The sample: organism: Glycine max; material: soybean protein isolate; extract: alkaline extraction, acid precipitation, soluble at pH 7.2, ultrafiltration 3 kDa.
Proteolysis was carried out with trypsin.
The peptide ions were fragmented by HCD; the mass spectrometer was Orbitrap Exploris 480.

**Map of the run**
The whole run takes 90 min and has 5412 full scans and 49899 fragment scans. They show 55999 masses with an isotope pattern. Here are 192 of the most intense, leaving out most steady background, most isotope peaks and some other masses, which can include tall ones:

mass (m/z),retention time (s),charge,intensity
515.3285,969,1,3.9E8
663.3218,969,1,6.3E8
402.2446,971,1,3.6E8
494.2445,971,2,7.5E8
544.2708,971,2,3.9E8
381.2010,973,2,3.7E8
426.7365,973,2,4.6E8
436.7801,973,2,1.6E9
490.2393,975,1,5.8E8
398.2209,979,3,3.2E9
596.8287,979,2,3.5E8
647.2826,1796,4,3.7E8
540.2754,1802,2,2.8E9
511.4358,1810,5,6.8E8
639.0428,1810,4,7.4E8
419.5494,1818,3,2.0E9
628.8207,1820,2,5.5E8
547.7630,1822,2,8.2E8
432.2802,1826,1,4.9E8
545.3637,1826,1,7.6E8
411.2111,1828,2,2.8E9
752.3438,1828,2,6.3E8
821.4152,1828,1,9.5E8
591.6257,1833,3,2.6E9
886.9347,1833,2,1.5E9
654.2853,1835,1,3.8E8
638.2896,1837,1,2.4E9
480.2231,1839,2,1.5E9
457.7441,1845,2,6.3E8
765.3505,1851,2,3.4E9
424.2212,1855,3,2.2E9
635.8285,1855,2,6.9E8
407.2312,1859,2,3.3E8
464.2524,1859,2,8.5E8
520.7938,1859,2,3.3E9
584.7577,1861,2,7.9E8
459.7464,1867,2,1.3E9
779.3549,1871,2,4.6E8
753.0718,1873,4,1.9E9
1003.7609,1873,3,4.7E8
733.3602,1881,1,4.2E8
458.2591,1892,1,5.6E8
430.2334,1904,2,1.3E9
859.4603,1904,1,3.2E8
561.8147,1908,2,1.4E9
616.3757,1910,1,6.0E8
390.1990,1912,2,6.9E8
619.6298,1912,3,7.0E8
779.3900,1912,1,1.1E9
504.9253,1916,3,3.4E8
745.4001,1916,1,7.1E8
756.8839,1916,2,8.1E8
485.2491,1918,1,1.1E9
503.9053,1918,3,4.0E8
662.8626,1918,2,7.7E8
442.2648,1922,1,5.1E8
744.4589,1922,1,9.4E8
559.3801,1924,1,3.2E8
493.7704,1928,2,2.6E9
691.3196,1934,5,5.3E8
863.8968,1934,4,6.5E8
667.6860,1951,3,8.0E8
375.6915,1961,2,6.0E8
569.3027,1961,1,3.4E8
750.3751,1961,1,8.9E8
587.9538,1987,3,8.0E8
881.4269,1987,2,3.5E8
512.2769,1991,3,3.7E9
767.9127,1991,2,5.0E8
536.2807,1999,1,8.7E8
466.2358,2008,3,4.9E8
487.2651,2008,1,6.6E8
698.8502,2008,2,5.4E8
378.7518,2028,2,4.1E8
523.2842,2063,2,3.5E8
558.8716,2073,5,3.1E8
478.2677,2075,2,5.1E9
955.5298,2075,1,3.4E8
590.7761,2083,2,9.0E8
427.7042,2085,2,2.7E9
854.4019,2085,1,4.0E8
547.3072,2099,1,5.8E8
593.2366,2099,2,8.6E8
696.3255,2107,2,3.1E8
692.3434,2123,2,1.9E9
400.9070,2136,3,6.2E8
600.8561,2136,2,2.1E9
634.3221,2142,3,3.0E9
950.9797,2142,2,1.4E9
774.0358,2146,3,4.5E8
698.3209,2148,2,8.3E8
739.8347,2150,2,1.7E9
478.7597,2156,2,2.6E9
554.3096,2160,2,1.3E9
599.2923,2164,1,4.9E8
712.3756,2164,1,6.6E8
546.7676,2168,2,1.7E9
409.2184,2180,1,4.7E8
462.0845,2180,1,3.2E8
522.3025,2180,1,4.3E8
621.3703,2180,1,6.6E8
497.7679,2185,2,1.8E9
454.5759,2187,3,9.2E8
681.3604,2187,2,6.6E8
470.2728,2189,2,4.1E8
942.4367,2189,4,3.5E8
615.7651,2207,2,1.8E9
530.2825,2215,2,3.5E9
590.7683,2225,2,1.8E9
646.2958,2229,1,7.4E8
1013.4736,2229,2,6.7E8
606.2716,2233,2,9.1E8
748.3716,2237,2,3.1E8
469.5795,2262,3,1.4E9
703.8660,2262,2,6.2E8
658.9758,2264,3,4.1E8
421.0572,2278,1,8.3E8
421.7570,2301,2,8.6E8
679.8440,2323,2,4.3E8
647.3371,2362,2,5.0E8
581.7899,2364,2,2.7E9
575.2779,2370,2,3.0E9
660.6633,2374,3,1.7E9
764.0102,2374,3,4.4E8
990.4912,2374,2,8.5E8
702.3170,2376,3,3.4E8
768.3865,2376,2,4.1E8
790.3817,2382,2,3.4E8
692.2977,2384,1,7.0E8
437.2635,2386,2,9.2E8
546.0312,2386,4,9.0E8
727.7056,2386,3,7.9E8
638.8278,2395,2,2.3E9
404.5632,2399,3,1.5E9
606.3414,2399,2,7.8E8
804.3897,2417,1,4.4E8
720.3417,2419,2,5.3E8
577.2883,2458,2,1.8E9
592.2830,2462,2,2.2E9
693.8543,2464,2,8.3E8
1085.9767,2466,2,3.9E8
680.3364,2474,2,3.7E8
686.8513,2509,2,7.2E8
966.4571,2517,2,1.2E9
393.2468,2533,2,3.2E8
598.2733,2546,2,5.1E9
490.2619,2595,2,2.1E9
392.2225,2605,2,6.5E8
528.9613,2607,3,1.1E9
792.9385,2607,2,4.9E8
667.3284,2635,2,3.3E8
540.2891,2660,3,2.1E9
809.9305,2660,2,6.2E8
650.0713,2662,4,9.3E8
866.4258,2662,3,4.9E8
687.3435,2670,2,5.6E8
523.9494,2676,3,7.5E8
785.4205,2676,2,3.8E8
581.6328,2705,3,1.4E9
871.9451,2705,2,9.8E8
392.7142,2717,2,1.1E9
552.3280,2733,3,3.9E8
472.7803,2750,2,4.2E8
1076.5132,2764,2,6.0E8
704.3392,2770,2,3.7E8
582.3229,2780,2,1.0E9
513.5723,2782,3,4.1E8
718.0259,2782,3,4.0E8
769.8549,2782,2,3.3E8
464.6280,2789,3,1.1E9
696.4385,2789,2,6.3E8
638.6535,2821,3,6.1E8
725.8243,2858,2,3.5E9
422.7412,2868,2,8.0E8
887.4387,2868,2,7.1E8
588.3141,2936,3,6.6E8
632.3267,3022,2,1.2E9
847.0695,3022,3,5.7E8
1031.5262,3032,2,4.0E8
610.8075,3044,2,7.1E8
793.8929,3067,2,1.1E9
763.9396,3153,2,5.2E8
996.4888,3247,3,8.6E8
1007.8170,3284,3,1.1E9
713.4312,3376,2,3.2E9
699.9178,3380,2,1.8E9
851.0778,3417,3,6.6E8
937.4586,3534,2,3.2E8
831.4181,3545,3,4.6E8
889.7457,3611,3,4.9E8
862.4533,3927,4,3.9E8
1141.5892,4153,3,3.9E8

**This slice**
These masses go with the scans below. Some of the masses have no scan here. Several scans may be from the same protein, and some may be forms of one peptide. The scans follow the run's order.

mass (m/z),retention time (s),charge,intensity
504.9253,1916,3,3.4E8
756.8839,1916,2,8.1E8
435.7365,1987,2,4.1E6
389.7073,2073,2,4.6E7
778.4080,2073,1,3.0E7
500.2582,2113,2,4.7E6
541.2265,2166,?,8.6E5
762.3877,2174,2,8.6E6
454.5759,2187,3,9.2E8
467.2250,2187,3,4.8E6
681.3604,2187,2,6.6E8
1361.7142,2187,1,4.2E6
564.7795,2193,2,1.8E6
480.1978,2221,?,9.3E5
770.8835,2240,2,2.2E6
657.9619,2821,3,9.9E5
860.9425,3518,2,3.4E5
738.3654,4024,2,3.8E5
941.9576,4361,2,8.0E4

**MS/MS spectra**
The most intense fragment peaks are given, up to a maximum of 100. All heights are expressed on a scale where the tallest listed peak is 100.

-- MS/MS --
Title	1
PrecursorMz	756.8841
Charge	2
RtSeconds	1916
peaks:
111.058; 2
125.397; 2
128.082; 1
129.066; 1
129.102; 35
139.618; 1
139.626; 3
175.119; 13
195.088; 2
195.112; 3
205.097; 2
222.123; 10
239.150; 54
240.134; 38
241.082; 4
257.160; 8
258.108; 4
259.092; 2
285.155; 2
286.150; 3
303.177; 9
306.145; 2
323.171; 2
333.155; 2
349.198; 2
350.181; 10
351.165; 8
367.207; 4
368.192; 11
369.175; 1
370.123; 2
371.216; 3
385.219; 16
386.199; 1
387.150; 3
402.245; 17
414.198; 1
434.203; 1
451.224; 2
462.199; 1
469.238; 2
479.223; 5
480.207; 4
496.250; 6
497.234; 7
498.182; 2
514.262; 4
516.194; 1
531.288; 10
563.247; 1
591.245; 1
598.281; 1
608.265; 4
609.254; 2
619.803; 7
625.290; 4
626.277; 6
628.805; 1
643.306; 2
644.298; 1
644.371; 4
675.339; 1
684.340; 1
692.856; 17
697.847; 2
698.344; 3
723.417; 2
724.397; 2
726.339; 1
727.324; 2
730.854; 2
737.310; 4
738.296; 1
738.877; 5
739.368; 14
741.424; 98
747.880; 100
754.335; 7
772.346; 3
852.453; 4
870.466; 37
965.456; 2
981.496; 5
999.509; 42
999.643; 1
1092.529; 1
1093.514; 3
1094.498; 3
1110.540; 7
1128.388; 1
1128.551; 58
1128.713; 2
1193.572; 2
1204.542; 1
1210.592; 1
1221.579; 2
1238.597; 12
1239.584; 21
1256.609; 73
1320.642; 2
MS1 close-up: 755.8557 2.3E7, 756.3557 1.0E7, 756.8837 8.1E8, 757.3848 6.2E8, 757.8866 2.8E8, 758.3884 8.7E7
What it could be:
- QKQEEEPLEVQR (0.99)
Interpreted peaks: 175.12 y1, 303.18 y2, 402.25 y3, 531.29 y4, 644.37 y5, 741.42 y6, 371.22 y6²⁺, 870.47 y7, 999.51 y8, 1128.55 y9, 1256.61 y10, 628.81 y10²⁺, 692.86 y11²⁺, 257.16 b2, 385.22 b3, 514.26 b4, 643.31 b5, 772.35 b6, 1210.59 b10, 286.15 y2-NH3, 723.42 y6-H2O, 724.40 y6-NH3, 852.45 y7-H2O, 981.50 y8-H2O, 1110.54 y9-H2O, 1238.60 y10-H2O, 1239.58 y10-NH3, 619.80 y10-H2O²⁺, 684.34 y11-NH3²⁺, 239.15 b2-H2O, 240.13 b2-NH3, 367.21 b3-H2O, 368.19 b3-NH3, 496.25 b4-H2O, 497.23 b4-NH3, 625.29 b5-H2O, 626.28 b5-NH3, 754.34 b6-H2O, 965.46 b8-NH3, 1093.51 b9-H2O, 1094.50 b9-NH3, 1193.57 b10-NH3, 1320.64 b11-H2O, 747.88 parent-H2O²⁺, 241.08 int. EE-H2O, 258.11 int. QE, 259.09 int. EE, 386.20 int. KQE, 387.15 int. QEE, 516.19 int. QEEE

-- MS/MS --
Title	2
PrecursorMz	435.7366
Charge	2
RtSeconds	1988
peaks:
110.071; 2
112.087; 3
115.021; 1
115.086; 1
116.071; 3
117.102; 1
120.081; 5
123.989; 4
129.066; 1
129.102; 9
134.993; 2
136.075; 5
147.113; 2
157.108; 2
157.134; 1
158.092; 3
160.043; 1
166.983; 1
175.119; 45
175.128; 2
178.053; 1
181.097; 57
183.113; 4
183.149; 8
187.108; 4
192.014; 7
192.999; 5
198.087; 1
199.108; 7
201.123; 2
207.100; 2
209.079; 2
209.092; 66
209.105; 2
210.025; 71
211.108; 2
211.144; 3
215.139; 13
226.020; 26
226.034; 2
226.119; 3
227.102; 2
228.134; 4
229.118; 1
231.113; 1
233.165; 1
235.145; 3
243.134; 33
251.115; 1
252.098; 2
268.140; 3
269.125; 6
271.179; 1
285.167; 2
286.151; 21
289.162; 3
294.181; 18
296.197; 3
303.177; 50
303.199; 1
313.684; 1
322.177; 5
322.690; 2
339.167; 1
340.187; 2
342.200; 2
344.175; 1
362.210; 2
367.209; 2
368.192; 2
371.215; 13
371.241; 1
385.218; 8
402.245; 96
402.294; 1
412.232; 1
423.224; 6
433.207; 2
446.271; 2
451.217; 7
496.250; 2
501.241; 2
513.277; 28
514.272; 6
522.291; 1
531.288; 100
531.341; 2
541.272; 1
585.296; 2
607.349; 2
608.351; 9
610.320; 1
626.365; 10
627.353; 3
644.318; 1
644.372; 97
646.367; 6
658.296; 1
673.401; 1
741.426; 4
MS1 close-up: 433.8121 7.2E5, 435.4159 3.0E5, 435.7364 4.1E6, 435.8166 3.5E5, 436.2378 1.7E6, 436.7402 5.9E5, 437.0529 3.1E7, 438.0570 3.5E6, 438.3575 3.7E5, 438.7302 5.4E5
Relative to scan 1, the neutral mass is about 642.29 Da lighter. The peaks in common include that scan's y1, y2, y3, y4, y5, y6 and y6²⁺.
What it could be:
- EPLEVQR (0.99)
Interpreted peaks: 175.12 y1, 303.18 y2, 402.25 y3, 531.29 y4, 644.37 y5, 322.69 y5²⁺, 741.43 y6, 371.22 y6²⁺, 227.10 b2, 340.19 b3, 157.11 y1-H2O, 158.09 y1-NH3, 285.17 y2-H2O, 286.15 y2-NH3, 385.22 y3-NH3, 513.28 y4-H2O, 626.37 y5-H2O, 313.68 y5-H2O²⁺, 362.21 y6-H2O²⁺, 209.09 b2-H2O, 322.18 b3-H2O, 451.22 b4-H2O, 199.11 a2, 183.15 int. PL-CO, 201.12 int. EV-CO, 211.11 int. EV-H2O, 211.14 int. PL, 215.14 int. LE-CO, 228.13 int. VQ, 229.12 int. EV, 243.13 int. LE, 342.20 int. LEV, 112.09 imm. R-NH3

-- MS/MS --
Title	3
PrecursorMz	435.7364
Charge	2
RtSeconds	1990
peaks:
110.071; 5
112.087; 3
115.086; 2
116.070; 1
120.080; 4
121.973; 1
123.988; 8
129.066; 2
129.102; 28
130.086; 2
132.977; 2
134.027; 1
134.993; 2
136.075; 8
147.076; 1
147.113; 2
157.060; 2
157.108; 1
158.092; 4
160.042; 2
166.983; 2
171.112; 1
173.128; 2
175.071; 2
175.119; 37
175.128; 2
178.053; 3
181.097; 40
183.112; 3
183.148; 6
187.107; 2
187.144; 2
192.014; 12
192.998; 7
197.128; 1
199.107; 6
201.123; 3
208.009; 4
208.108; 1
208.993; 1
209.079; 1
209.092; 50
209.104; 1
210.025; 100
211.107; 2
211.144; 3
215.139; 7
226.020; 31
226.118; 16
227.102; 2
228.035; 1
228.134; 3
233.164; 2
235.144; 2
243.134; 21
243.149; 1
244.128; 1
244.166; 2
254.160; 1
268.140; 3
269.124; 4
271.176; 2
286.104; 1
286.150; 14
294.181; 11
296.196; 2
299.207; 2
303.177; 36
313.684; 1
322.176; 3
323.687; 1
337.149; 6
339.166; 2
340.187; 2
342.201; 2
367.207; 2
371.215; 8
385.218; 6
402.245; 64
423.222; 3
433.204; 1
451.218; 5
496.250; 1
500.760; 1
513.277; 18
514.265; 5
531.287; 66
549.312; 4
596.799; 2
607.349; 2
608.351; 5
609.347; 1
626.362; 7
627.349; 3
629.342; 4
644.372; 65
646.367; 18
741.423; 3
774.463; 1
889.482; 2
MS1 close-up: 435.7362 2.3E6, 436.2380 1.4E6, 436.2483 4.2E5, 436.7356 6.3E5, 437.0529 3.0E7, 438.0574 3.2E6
The same precursor as scan 2 and at about the same time. Shared peaks include scan 2's b3, y1, y2, y3, y4, y5, y6 and y6²⁺.
What it could be:
- EPLEVQR (0.99)
Interpreted peaks: 175.12 y1, 303.18 y2, 402.25 y3, 531.29 y4, 644.37 y5, 741.42 y6, 371.22 y6²⁺, 227.10 b2, 340.19 b3, 157.11 y1-H2O, 158.09 y1-NH3, 286.15 y2-NH3, 385.22 y3-NH3, 513.28 y4-H2O, 514.27 y4-NH3, 626.36 y5-H2O, 627.35 y5-NH3, 313.68 y5-H2O²⁺, 209.09 b2-H2O, 322.18 b3-H2O, 451.22 b4-H2O, 199.11 a2, 183.15 int. PL-CO, 211.14 int. PL, 215.14 int. LE-CO, 228.13 int. VQ, 243.13 int. LE, 342.20 int. LEV, 112.09 imm. R-NH3

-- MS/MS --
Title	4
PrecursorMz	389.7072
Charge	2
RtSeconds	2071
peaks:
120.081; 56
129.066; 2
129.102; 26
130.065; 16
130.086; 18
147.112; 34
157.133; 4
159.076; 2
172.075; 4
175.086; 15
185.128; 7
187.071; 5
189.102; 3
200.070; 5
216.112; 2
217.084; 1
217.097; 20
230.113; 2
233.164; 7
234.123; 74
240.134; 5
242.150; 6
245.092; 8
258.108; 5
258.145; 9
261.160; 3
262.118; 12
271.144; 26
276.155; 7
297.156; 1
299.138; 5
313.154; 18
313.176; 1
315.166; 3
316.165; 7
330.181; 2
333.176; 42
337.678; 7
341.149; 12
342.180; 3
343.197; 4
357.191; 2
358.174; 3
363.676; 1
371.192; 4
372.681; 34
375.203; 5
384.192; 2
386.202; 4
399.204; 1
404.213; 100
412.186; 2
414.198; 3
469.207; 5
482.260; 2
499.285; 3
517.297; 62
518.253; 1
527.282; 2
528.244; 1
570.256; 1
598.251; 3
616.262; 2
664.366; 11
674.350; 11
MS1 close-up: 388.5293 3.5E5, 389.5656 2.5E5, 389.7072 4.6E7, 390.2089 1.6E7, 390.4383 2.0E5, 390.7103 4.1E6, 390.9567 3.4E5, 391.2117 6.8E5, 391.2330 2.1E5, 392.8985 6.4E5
What it could be:
- NFLAGEK (0.98)
Interpreted peaks: 147.11 y1, 276.16 y2, 333.18 y3, 404.21 y4, 517.30 y5, 664.37 y6, 262.12 b2, 375.20 b3, 129.10 y1-H2O, 130.09 y1-NH3, 258.15 y2-H2O, 315.17 y3-H2O, 386.20 y4-H2O, 499.29 y5-H2O, 245.09 b2-NH3, 357.19 b3-H2O, 358.17 b3-NH3, 234.12 a2, 129.07 int. AG, 157.13 int. LA-CO, 159.08 int. GE-CO, 185.13 int. LA, 187.07 int. GE, 233.16 int. FL-CO, 242.15 int. LAG, 258.11 int. AGE, 261.16 int. FL, 371.19 int. LAGE, 120.08 imm. F

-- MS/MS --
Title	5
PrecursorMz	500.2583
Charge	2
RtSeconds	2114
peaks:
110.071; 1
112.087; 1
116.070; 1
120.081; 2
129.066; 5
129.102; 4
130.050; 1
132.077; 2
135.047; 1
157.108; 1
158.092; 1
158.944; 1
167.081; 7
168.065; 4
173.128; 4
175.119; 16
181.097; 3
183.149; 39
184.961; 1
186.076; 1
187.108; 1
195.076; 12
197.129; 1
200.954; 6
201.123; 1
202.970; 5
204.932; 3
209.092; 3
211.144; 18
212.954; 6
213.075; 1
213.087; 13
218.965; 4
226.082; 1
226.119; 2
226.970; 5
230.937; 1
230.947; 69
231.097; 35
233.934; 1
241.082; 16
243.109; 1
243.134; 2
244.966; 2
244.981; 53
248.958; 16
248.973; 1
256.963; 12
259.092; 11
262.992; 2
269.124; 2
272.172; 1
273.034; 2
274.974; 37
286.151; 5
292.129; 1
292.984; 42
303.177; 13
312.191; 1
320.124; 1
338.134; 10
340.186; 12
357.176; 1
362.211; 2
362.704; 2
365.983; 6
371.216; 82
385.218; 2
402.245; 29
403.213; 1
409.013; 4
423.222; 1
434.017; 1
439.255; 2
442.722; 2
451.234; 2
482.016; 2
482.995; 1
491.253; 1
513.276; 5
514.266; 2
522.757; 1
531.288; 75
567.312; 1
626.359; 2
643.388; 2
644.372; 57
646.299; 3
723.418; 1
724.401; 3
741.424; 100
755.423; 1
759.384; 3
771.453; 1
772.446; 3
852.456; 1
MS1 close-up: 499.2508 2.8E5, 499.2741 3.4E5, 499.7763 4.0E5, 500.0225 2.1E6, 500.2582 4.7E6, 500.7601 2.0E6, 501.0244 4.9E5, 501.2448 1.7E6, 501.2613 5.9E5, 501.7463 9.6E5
Compared with scan 2, this peptide measures about 129.04 Da heavier. The peaks in common include that scan's y1, y2, y3, y4, y5, y6 and y6²⁺.
What it could be:
- EEPLEVQR (0.99)
Interpreted peaks: 175.12 y1, 303.18 y2, 402.25 y3, 531.29 y4, 644.37 y5, 741.42 y6, 371.22 y6²⁺, 259.09 b2, 157.11 y1-H2O, 158.09 y1-NH3, 286.15 y2-NH3, 385.22 y3-NH3, 513.28 y4-H2O, 514.27 y4-NH3, 626.36 y5-H2O, 723.42 y6-H2O, 724.40 y6-NH3, 362.21 y6-H2O²⁺, 362.70 y6-NH3²⁺, 852.46 y7-H2O, 241.08 b2-H2O, 338.13 b3-H2O, 231.10 a2, 491.25 parent-H2O²⁺, 183.15 int. PL-CO, 211.14 int. PL, 243.13 int. LE, 340.19 int. EPL, 357.18 int. EVQ, 439.26 int. PLEV, 567.31 int. PLEVQ, 112.09 imm. R-NH3

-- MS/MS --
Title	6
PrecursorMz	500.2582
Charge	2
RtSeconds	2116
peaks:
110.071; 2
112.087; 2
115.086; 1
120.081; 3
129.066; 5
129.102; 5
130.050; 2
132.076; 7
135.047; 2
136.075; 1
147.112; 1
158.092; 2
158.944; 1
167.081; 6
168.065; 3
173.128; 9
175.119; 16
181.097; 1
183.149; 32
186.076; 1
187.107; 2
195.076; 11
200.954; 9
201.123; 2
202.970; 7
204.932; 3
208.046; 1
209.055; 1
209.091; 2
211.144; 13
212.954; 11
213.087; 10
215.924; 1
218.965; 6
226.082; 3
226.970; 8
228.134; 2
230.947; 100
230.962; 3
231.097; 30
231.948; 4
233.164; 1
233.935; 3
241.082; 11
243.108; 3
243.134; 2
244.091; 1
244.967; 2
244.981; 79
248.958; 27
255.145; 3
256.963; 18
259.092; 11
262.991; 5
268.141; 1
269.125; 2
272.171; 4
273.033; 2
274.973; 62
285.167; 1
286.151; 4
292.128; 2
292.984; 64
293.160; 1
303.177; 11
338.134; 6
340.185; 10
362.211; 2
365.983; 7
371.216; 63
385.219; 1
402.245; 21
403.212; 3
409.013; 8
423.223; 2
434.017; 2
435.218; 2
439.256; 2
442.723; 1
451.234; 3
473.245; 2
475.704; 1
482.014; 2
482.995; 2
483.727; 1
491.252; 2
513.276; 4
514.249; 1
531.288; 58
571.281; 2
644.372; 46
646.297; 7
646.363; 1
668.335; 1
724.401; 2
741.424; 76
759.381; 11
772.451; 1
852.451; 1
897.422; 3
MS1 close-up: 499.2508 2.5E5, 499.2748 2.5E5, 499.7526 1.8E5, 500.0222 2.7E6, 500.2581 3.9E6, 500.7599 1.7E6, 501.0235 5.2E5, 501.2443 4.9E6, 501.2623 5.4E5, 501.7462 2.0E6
The same precursor as scan 5 and at about the same time. The peaks in common include that scan's b2, y1, y2, y3, y4, y5, y6 and y6²⁺.
What it could be:
- EEPLEVQR (0.99)
Interpreted peaks: 175.12 y1, 303.18 y2, 402.25 y3, 531.29 y4, 644.37 y5, 741.42 y6, 371.22 y6²⁺, 259.09 b2, 158.09 y1-NH3, 285.17 y2-H2O, 286.15 y2-NH3, 385.22 y3-NH3, 513.28 y4-H2O, 724.40 y6-NH3, 362.21 y6-H2O²⁺, 852.45 y7-H2O, 241.08 b2-H2O, 338.13 b3-H2O, 231.10 a2, 491.25 parent-H2O²⁺, 340.19 int. EPL, 439.26 int. PLEV, 112.09 imm. R-NH3

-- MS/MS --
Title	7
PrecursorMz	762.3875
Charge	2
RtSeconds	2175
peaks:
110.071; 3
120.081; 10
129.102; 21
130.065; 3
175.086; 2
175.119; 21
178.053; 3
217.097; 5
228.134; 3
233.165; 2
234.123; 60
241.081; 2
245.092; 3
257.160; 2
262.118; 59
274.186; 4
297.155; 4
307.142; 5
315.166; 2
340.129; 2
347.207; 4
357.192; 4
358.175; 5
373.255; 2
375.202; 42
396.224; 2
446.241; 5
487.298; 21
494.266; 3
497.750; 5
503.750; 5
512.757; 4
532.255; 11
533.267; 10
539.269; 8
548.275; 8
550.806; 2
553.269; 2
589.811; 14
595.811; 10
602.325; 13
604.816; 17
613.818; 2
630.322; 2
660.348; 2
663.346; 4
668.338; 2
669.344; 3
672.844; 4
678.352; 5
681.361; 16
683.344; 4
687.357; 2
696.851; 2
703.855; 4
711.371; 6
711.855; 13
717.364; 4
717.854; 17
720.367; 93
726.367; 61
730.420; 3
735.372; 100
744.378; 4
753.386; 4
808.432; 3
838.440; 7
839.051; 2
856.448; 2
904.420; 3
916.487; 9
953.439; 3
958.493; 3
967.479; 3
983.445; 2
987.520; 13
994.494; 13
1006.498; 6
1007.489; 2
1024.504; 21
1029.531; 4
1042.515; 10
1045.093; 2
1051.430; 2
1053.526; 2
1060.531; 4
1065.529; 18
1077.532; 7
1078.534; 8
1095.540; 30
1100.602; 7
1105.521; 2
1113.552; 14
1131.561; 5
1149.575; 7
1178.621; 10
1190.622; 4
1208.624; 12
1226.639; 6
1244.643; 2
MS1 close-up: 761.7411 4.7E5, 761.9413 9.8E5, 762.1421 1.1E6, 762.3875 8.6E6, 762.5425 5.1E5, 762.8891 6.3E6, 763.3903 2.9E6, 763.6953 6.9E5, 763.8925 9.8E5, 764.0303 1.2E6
Against scan 4, the neutral mass is about 745.36 Da heavier. Shared peaks include that scan's b2 and b3. Shifted by that mass: that scan's y3 to 1078.53 (y8 here), y4 to 1149.58 (y9 here).
What it could be:
- NFLAGEK[Hex]DNVVR (0.80)
Interpreted peaks: 175.12 y1, 274.19 y2, 373.26 y3, 487.30 y4, 602.33 y5, 1078.53 y8, 1149.58 y9, 262.12 b2, 375.20 b3, 446.24 b4, 257.16 y2-NH3, 1060.53 y8-H2O, 1131.56 y9-H2O, 1244.64 y10-H2O, 696.85 y11-NH3²⁺, 245.09 b2-NH3, 357.19 b3-H2O, 358.18 b3-NH3, 234.12 a2, 347.21 a3, 753.39 parent-H2O²⁺, 120.08 imm. F

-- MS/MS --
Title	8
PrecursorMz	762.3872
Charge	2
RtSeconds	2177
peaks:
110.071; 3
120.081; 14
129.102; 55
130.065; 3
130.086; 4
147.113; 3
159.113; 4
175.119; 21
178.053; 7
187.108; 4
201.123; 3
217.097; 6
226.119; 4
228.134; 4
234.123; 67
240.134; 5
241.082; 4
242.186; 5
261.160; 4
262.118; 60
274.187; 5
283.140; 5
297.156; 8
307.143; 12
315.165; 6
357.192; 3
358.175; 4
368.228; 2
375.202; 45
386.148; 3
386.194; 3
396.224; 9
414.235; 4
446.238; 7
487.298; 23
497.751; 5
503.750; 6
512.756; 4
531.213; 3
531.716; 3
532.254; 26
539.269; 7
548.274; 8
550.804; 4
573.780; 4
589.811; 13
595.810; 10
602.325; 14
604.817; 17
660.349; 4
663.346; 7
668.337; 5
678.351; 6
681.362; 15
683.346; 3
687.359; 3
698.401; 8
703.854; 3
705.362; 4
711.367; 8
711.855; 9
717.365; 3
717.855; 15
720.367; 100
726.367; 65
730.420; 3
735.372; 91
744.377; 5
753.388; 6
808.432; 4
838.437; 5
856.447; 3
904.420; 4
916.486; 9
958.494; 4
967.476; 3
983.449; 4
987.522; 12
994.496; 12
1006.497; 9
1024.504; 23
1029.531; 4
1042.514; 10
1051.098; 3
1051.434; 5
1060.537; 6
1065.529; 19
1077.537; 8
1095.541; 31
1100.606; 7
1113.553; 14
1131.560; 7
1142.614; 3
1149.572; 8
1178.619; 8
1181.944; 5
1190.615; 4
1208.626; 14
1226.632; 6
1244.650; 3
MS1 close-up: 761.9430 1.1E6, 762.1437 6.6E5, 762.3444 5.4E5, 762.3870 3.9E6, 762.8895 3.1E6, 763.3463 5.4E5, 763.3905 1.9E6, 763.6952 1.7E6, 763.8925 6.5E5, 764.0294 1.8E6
Compared with scan 4, this peptide measures about 745.36 Da heavier. Recurring here: scan 4's b2 and b3. Moved by the same mass: scan 4's y4 to 1149.57 (y9 here).
What it could be:
- NFLAGEK[Hex]DNVVR (0.70)
Interpreted peaks: 175.12 y1, 274.19 y2, 487.30 y4, 602.33 y5, 1149.57 y9, 705.36 y11²⁺, 262.12 b2, 375.20 b3, 446.24 b4, 1131.56 y9-H2O, 1244.65 y10-H2O, 357.19 b3-H2O, 358.18 b3-NH3, 234.12 a2, 753.39 parent-H2O²⁺, 120.08 imm. F

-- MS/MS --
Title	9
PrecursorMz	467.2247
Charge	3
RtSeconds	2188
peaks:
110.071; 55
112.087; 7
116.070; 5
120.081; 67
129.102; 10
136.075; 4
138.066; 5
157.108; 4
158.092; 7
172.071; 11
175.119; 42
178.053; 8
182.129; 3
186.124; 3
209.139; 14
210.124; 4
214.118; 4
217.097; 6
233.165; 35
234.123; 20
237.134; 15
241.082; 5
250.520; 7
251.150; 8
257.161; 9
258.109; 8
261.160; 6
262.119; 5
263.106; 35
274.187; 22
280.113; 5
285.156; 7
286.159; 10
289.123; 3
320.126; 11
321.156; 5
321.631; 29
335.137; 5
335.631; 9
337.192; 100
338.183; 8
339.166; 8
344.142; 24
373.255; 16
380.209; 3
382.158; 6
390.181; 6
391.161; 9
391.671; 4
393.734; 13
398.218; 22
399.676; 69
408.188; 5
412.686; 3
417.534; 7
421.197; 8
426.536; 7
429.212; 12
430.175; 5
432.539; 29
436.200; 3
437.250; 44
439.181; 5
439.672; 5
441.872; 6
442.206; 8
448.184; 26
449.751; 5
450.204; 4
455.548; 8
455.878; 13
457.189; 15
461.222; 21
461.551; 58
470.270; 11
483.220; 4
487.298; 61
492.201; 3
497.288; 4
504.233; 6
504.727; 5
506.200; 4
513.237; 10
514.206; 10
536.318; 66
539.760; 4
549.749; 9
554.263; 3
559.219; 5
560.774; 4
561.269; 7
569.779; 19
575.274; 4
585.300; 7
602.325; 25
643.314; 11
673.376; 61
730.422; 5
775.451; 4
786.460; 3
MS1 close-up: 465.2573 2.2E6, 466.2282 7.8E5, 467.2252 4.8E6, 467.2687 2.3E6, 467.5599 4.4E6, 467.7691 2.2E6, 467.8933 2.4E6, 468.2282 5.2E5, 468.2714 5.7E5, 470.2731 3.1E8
What it could be:
- NFLAGEKDNVVR plus a calcium ion in place of two protons (+37.947 Da), site not determined (0.90)
Interpreted peaks: 175.12 y1, 274.19 y2, 373.26 y3, 487.30 y4, 602.33 y5, 730.42 y6, 513.24 y9²⁺, 569.78 y10²⁺, 643.31 y11²⁺, 262.12 b2, 399.68 b7²⁺, 457.19 b8²⁺, 514.21 b9²⁺, 157.11 y1-H2O, 158.09 y1-NH3, 257.16 y2-NH3, 470.27 y4-NH3, 585.30 y5-NH3, 504.23 y9-H2O²⁺, 504.73 y9-NH3²⁺, 560.77 y10-H2O²⁺, 561.27 y10-NH3²⁺, 429.21 b4-NH3, 391.16 b7-NH3²⁺, 448.18 b8-H2O²⁺, 234.12 a2, 461.22 parent-H2O³⁺, 461.55 parent-NH3³⁺, 112.09 imm. R-NH3, 120.08 imm. F

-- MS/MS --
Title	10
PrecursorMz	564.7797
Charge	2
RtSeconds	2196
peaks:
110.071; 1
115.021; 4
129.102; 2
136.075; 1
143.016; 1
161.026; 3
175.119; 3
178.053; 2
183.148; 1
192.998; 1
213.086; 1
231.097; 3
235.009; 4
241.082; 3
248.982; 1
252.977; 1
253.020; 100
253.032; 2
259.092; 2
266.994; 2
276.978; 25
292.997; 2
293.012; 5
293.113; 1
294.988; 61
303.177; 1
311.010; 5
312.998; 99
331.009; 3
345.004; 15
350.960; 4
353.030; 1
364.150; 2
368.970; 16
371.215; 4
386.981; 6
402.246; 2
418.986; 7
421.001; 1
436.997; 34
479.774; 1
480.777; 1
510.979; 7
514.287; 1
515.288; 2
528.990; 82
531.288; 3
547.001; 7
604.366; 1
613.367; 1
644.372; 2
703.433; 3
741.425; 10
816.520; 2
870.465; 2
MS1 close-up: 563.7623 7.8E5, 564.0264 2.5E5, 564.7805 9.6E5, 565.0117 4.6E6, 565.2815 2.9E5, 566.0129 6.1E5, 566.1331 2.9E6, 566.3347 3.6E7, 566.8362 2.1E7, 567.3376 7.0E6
Compared with scan 5, the neutral mass is about 129.04 Da heavier. The peaks in common include scan 5's b2, y1, y2, y3, y4, y5, y6 and y6²⁺.
What it could be:
- EEEPLEVQR (0.90)
Interpreted peaks: 175.12 y1, 303.18 y2, 402.25 y3, 531.29 y4, 644.37 y5, 741.43 y6, 371.22 y6²⁺, 870.47 y7, 259.09 b2, 241.08 b2-H2O, 231.10 a2

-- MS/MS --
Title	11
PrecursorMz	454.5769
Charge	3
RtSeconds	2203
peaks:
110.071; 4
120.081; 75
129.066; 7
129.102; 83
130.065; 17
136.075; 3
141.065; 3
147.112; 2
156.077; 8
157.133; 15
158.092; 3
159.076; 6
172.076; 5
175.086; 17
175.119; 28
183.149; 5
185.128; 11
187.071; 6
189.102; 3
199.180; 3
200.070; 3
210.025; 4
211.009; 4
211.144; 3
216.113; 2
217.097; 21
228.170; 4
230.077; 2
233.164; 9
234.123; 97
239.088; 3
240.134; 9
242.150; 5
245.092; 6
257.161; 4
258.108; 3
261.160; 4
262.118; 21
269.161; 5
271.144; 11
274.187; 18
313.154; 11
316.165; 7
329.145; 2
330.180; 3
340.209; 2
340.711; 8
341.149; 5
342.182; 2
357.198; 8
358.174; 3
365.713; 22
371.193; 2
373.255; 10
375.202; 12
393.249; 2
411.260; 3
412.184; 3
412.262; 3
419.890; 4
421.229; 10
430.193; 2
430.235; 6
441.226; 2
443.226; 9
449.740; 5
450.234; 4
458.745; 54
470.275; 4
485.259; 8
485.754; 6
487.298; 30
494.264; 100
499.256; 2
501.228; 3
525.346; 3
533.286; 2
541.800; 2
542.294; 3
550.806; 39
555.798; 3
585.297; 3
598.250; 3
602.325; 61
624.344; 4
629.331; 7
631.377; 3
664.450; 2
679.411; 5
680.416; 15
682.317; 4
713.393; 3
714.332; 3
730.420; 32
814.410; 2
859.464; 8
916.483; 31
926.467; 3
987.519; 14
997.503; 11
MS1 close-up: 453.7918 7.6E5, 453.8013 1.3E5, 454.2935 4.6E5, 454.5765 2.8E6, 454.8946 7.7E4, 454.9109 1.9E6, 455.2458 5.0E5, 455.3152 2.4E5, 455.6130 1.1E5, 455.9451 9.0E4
Against scan 9, this peptide measures about 37.94 Da lighter. Shared peaks include scan 9's b2, y1, y2, y3, y4, y5 and y6. Shifted by that mass, divided by the ion's charge: scan 9's y9²⁺ to 494.26, y10²⁺ to 550.81, y11²⁺ to 624.34.
What it could be:
- NFLAGEKDNVVR (0.99)
Interpreted peaks: 175.12 y1, 274.19 y2, 373.26 y3, 487.30 y4, 602.33 y5, 730.42 y6, 365.71 y6²⁺, 859.46 y7, 430.24 y7²⁺, 916.48 y8, 458.75 y8²⁺, 987.52 y9, 494.26 y9²⁺, 550.81 y10²⁺, 624.34 y11²⁺, 262.12 b2, 375.20 b3, 158.09 y1-NH3, 257.16 y2-NH3, 470.28 y4-NH3, 585.30 y5-NH3, 713.39 y6-NH3, 421.23 y7-H2O²⁺, 449.74 y8-H2O²⁺, 450.23 y8-NH3²⁺, 485.75 y9-NH3²⁺, 541.80 y10-H2O²⁺, 542.29 y10-NH3²⁺, 245.09 b2-NH3, 358.17 b3-NH3, 234.12 a2, 129.07 int. AG, 157.13 int. LA-CO, 159.08 int. GE-CO, 185.13 int. LA, 187.07 int. GE, 230.08 int. DN, 233.16 int. FL-CO, 242.15 int. LAG, 258.11 int. AGE, 261.16 int. FL, 329.15 int. DNV, 371.19 int. LAGE, 430.19 int. GEKD, 120.08 imm. F

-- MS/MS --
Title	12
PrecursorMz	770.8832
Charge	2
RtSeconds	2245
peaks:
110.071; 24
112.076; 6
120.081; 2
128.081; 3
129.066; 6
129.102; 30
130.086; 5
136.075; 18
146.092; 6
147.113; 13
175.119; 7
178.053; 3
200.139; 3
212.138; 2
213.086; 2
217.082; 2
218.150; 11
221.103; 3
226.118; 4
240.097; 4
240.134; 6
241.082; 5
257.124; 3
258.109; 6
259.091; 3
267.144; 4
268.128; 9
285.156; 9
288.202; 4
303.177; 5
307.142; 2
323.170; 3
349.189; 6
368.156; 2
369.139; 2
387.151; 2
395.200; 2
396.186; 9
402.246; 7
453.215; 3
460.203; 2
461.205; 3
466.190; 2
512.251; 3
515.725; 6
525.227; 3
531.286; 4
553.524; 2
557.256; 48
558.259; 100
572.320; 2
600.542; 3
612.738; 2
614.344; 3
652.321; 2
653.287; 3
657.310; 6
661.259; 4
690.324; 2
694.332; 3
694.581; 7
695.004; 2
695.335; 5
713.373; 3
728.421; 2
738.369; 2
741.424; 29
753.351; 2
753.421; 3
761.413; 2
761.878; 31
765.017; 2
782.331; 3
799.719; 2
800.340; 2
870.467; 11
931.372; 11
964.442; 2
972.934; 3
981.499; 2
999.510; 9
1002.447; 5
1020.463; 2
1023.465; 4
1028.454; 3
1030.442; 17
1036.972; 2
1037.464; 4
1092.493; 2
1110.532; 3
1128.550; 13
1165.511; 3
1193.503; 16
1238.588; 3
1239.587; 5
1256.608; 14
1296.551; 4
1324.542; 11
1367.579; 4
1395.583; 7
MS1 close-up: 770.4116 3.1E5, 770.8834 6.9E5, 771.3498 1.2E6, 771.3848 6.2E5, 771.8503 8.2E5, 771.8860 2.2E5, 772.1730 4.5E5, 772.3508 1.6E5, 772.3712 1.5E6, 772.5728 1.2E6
Against scan 1, this peptide measures about 28.00 Da heavier. Recurring here: that scan's y2, y3, y4, y6, y7, y8, y9 and y10. Shifted by that mass: scan 1's b2 to 285.16, b6 to 800.34, b10 to 1238.59.
What it could be:
- QK[Formyl]QEEEPLEVQR (0.85)
- [Formyl]-QKQEEEPLEVQR (0.05)
Interpreted peaks under the best match: 175.12 y1, 303.18 y2, 402.25 y3, 531.29 y4, 741.42 y6, 870.47 y7, 999.51 y8, 1128.55 y9, 1256.61 y10, 285.16 b2, 800.34 b6, 1238.59 b10, 981.50 y8-H2O, 1110.53 y9-H2O, 1239.59 y10-NH3, 267.14 b2-H2O, 268.13 b2-NH3, 395.20 b3-H2O, 396.19 b3-NH3, 525.23 b4-NH3, 653.29 b5-H2O, 782.33 b6-H2O, 761.88 parent-H2O²⁺, 369.14 int. QEE-H2O, 387.15 int. QEE

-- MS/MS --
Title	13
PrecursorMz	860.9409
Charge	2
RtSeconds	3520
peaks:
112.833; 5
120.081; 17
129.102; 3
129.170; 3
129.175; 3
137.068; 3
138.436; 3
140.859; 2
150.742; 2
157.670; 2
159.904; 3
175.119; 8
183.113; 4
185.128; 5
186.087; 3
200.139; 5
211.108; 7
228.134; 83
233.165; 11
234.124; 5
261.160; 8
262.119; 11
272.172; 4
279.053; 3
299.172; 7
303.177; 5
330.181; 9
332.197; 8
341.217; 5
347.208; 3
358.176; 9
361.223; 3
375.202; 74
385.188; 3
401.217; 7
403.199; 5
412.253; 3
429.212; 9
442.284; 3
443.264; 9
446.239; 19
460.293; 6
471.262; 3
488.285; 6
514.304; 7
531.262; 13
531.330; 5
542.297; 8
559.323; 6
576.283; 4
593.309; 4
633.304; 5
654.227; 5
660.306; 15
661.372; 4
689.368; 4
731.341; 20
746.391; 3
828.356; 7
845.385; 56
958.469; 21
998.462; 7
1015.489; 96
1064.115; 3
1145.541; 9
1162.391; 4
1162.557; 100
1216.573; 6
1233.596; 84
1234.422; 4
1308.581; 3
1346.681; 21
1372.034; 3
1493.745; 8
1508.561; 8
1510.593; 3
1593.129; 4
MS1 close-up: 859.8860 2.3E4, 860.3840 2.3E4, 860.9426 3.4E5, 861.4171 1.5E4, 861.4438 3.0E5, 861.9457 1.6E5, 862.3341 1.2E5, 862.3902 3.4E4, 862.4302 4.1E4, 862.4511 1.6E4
What it could be:
- LNFLAFGINAENNQR (0.99)
Interpreted peaks: 175.12 y1, 303.18 y2, 531.26 y4, 660.31 y5, 731.34 y6, 845.39 y7, 958.47 y8, 1015.49 y9, 1162.56 y10, 1233.60 y11, 1346.68 y12, 1493.75 y13, 228.13 b2, 375.20 b3, 488.29 b4, 559.32 b5, 828.36 y7-NH3, 998.46 y9-NH3, 1145.54 y10-NH3, 1216.57 y11-NH3, 211.11 b2-NH3, 358.18 b3-NH3, 471.26 b4-NH3, 542.30 b5-NH3, 689.37 b6-NH3, 746.39 b7-NH3, 200.14 a2, 347.21 a3, 460.29 a4, 531.33 a5, 185.13 int. LA, 186.09 int. NA, 233.17 int. FL-CO, 234.12 int. NF-CO, 261.16 int. FL, 262.12 int. NF, 299.17 int. INA, 332.20 int. FLA, 446.24 int. NFLA, 120.08 imm. F

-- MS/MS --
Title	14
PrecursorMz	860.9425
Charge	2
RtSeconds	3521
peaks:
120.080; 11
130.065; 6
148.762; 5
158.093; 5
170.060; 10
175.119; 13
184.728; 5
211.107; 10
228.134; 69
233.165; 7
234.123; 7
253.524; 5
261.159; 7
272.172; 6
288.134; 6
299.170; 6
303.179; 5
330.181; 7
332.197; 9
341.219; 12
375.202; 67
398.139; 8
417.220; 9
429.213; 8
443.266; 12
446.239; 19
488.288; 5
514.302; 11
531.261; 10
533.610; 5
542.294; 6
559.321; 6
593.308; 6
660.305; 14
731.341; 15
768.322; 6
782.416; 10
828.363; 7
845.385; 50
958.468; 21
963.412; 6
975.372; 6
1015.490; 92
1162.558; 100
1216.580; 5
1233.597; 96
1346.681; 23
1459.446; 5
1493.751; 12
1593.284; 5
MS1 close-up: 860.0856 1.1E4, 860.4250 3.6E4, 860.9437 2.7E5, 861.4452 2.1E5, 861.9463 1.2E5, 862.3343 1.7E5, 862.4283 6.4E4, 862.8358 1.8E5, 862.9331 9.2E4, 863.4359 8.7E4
The same precursor as scan 13 and at about the same time. The peaks in common include scan 13's y6, y7, y8, y9, y10, y11, y12 and y13.
What it could be:
- LNFLAFGINAENNQR (0.99)
Interpreted peaks: 175.12 y1, 303.18 y2, 417.22 y3, 531.26 y4, 660.31 y5, 731.34 y6, 845.39 y7, 958.47 y8, 1015.49 y9, 1162.56 y10, 1233.60 y11, 1346.68 y12, 1493.75 y13, 228.13 b2, 375.20 b3, 488.29 b4, 559.32 b5, 158.09 y1-NH3, 828.36 y7-NH3, 1216.58 y11-NH3, 211.11 b2-NH3, 542.29 b5-NH3, 233.17 int. FL-CO, 261.16 int. FL, 299.17 int. INA, 332.20 int. FLA, 446.24 int. NFLA, 120.08 imm. F

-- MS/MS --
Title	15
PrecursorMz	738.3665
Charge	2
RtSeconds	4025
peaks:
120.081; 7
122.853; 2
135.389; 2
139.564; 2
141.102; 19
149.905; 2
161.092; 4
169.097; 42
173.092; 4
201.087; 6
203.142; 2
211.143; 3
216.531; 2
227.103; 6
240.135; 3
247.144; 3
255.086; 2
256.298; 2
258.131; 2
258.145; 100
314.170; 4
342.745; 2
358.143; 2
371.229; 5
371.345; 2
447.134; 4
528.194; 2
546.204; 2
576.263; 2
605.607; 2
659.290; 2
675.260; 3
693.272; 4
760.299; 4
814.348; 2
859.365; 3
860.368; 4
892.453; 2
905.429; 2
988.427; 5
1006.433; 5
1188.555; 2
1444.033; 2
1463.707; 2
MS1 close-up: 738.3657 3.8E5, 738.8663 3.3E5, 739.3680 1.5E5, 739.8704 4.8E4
What it could be:
- AELSEDDVFVIPAA (0.99)
Interpreted peaks: 161.09 y2, 258.15 y3, 371.23 y4, 201.09 b2, 314.17 b3, 760.30 b7, 859.37 b8, 1006.43 b9, 240.14 y3-H2O, 988.43 b9-H2O, 173.09 a2, 141.10 int. PA-CO, 169.10 int. PA, 211.14 int. IP, 247.14 int. VF, 447.13 int. SEDD, 120.08 imm. F

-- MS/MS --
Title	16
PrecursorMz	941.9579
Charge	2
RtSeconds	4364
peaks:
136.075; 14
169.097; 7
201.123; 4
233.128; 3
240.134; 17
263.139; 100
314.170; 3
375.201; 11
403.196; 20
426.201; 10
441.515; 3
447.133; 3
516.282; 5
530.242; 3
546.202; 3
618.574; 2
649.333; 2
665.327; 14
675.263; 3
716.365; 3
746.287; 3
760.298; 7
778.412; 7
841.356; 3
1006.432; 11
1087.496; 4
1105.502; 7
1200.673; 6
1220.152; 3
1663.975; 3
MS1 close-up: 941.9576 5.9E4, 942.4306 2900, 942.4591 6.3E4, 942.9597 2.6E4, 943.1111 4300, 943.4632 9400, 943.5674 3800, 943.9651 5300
Against scan 15, the neutral mass is about 407.18 Da heavier. The peaks in common include that scan's b3, b7 and b9. Shifted by that mass: that scan's y3 to 665.33 (y6 here), y4 to 778.41 (y7 here).
What it could be:
- AELSEDDVFVIPAAYPF (0.99)
Interpreted peaks: 263.14 y2, 426.20 y3, 665.33 y6, 778.41 y7, 314.17 b3, 530.24 b5, 760.30 b7, 1006.43 b9, 1105.50 b10, 841.36 b8-H2O, 1087.50 b10-H2O, 169.10 int. PA, 201.12 int. LS, 240.13 int. PAA, 403.20 int. PAAY, 447.13 int. SEDD, 136.08 imm. Y

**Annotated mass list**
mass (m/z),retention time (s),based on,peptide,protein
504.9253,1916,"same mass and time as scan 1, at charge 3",QKQEEEPLEVQR,CG-4
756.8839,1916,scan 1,QKQEEEPLEVQR,CG-4
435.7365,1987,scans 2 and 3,EPLEVQR,CG-4
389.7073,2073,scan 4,NFLAGEK,CG-4
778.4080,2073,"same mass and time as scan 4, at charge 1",NFLAGEK,CG-4
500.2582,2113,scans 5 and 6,EEPLEVQR,CG-4
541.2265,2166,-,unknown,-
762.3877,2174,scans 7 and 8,NFLAGEK[Hex]DNVVR (uncertain),"CG-4, if the peptide is right"
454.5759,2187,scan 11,NFLAGEKDNVVR,CG-4
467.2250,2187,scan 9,"NFLAGEKDNVVR and a calcium ion in place of two protons (+37.947 Da), position not fixed by the fragments",CG-4
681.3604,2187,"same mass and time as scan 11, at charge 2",NFLAGEKDNVVR,CG-4
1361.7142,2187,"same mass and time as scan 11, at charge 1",NFLAGEKDNVVR,CG-4
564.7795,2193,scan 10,EEEPLEVQR,CG-4
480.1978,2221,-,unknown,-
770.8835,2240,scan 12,QK[Formyl]QEEEPLEVQR (site uncertain),CG-4
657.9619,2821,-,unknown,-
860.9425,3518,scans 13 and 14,LNFLAFGINAENNQR,CG-4
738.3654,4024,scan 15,AELSEDDVFVIPAA,CG-4
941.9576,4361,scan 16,AELSEDDVFVIPAAYPF,CG-4

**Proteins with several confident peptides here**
- Scans 1, 2, 3, 4, 5, 6, 9, 10, 11, 12, 13, 14, 15 and 16: 9 peptides of Beta-conglycinin beta subunit 2 (CG-4, F7J077). These scans cover residues 318-329, 332-348 and 356-382 of its 439 residues. Scans 7 and 8 may belong here too.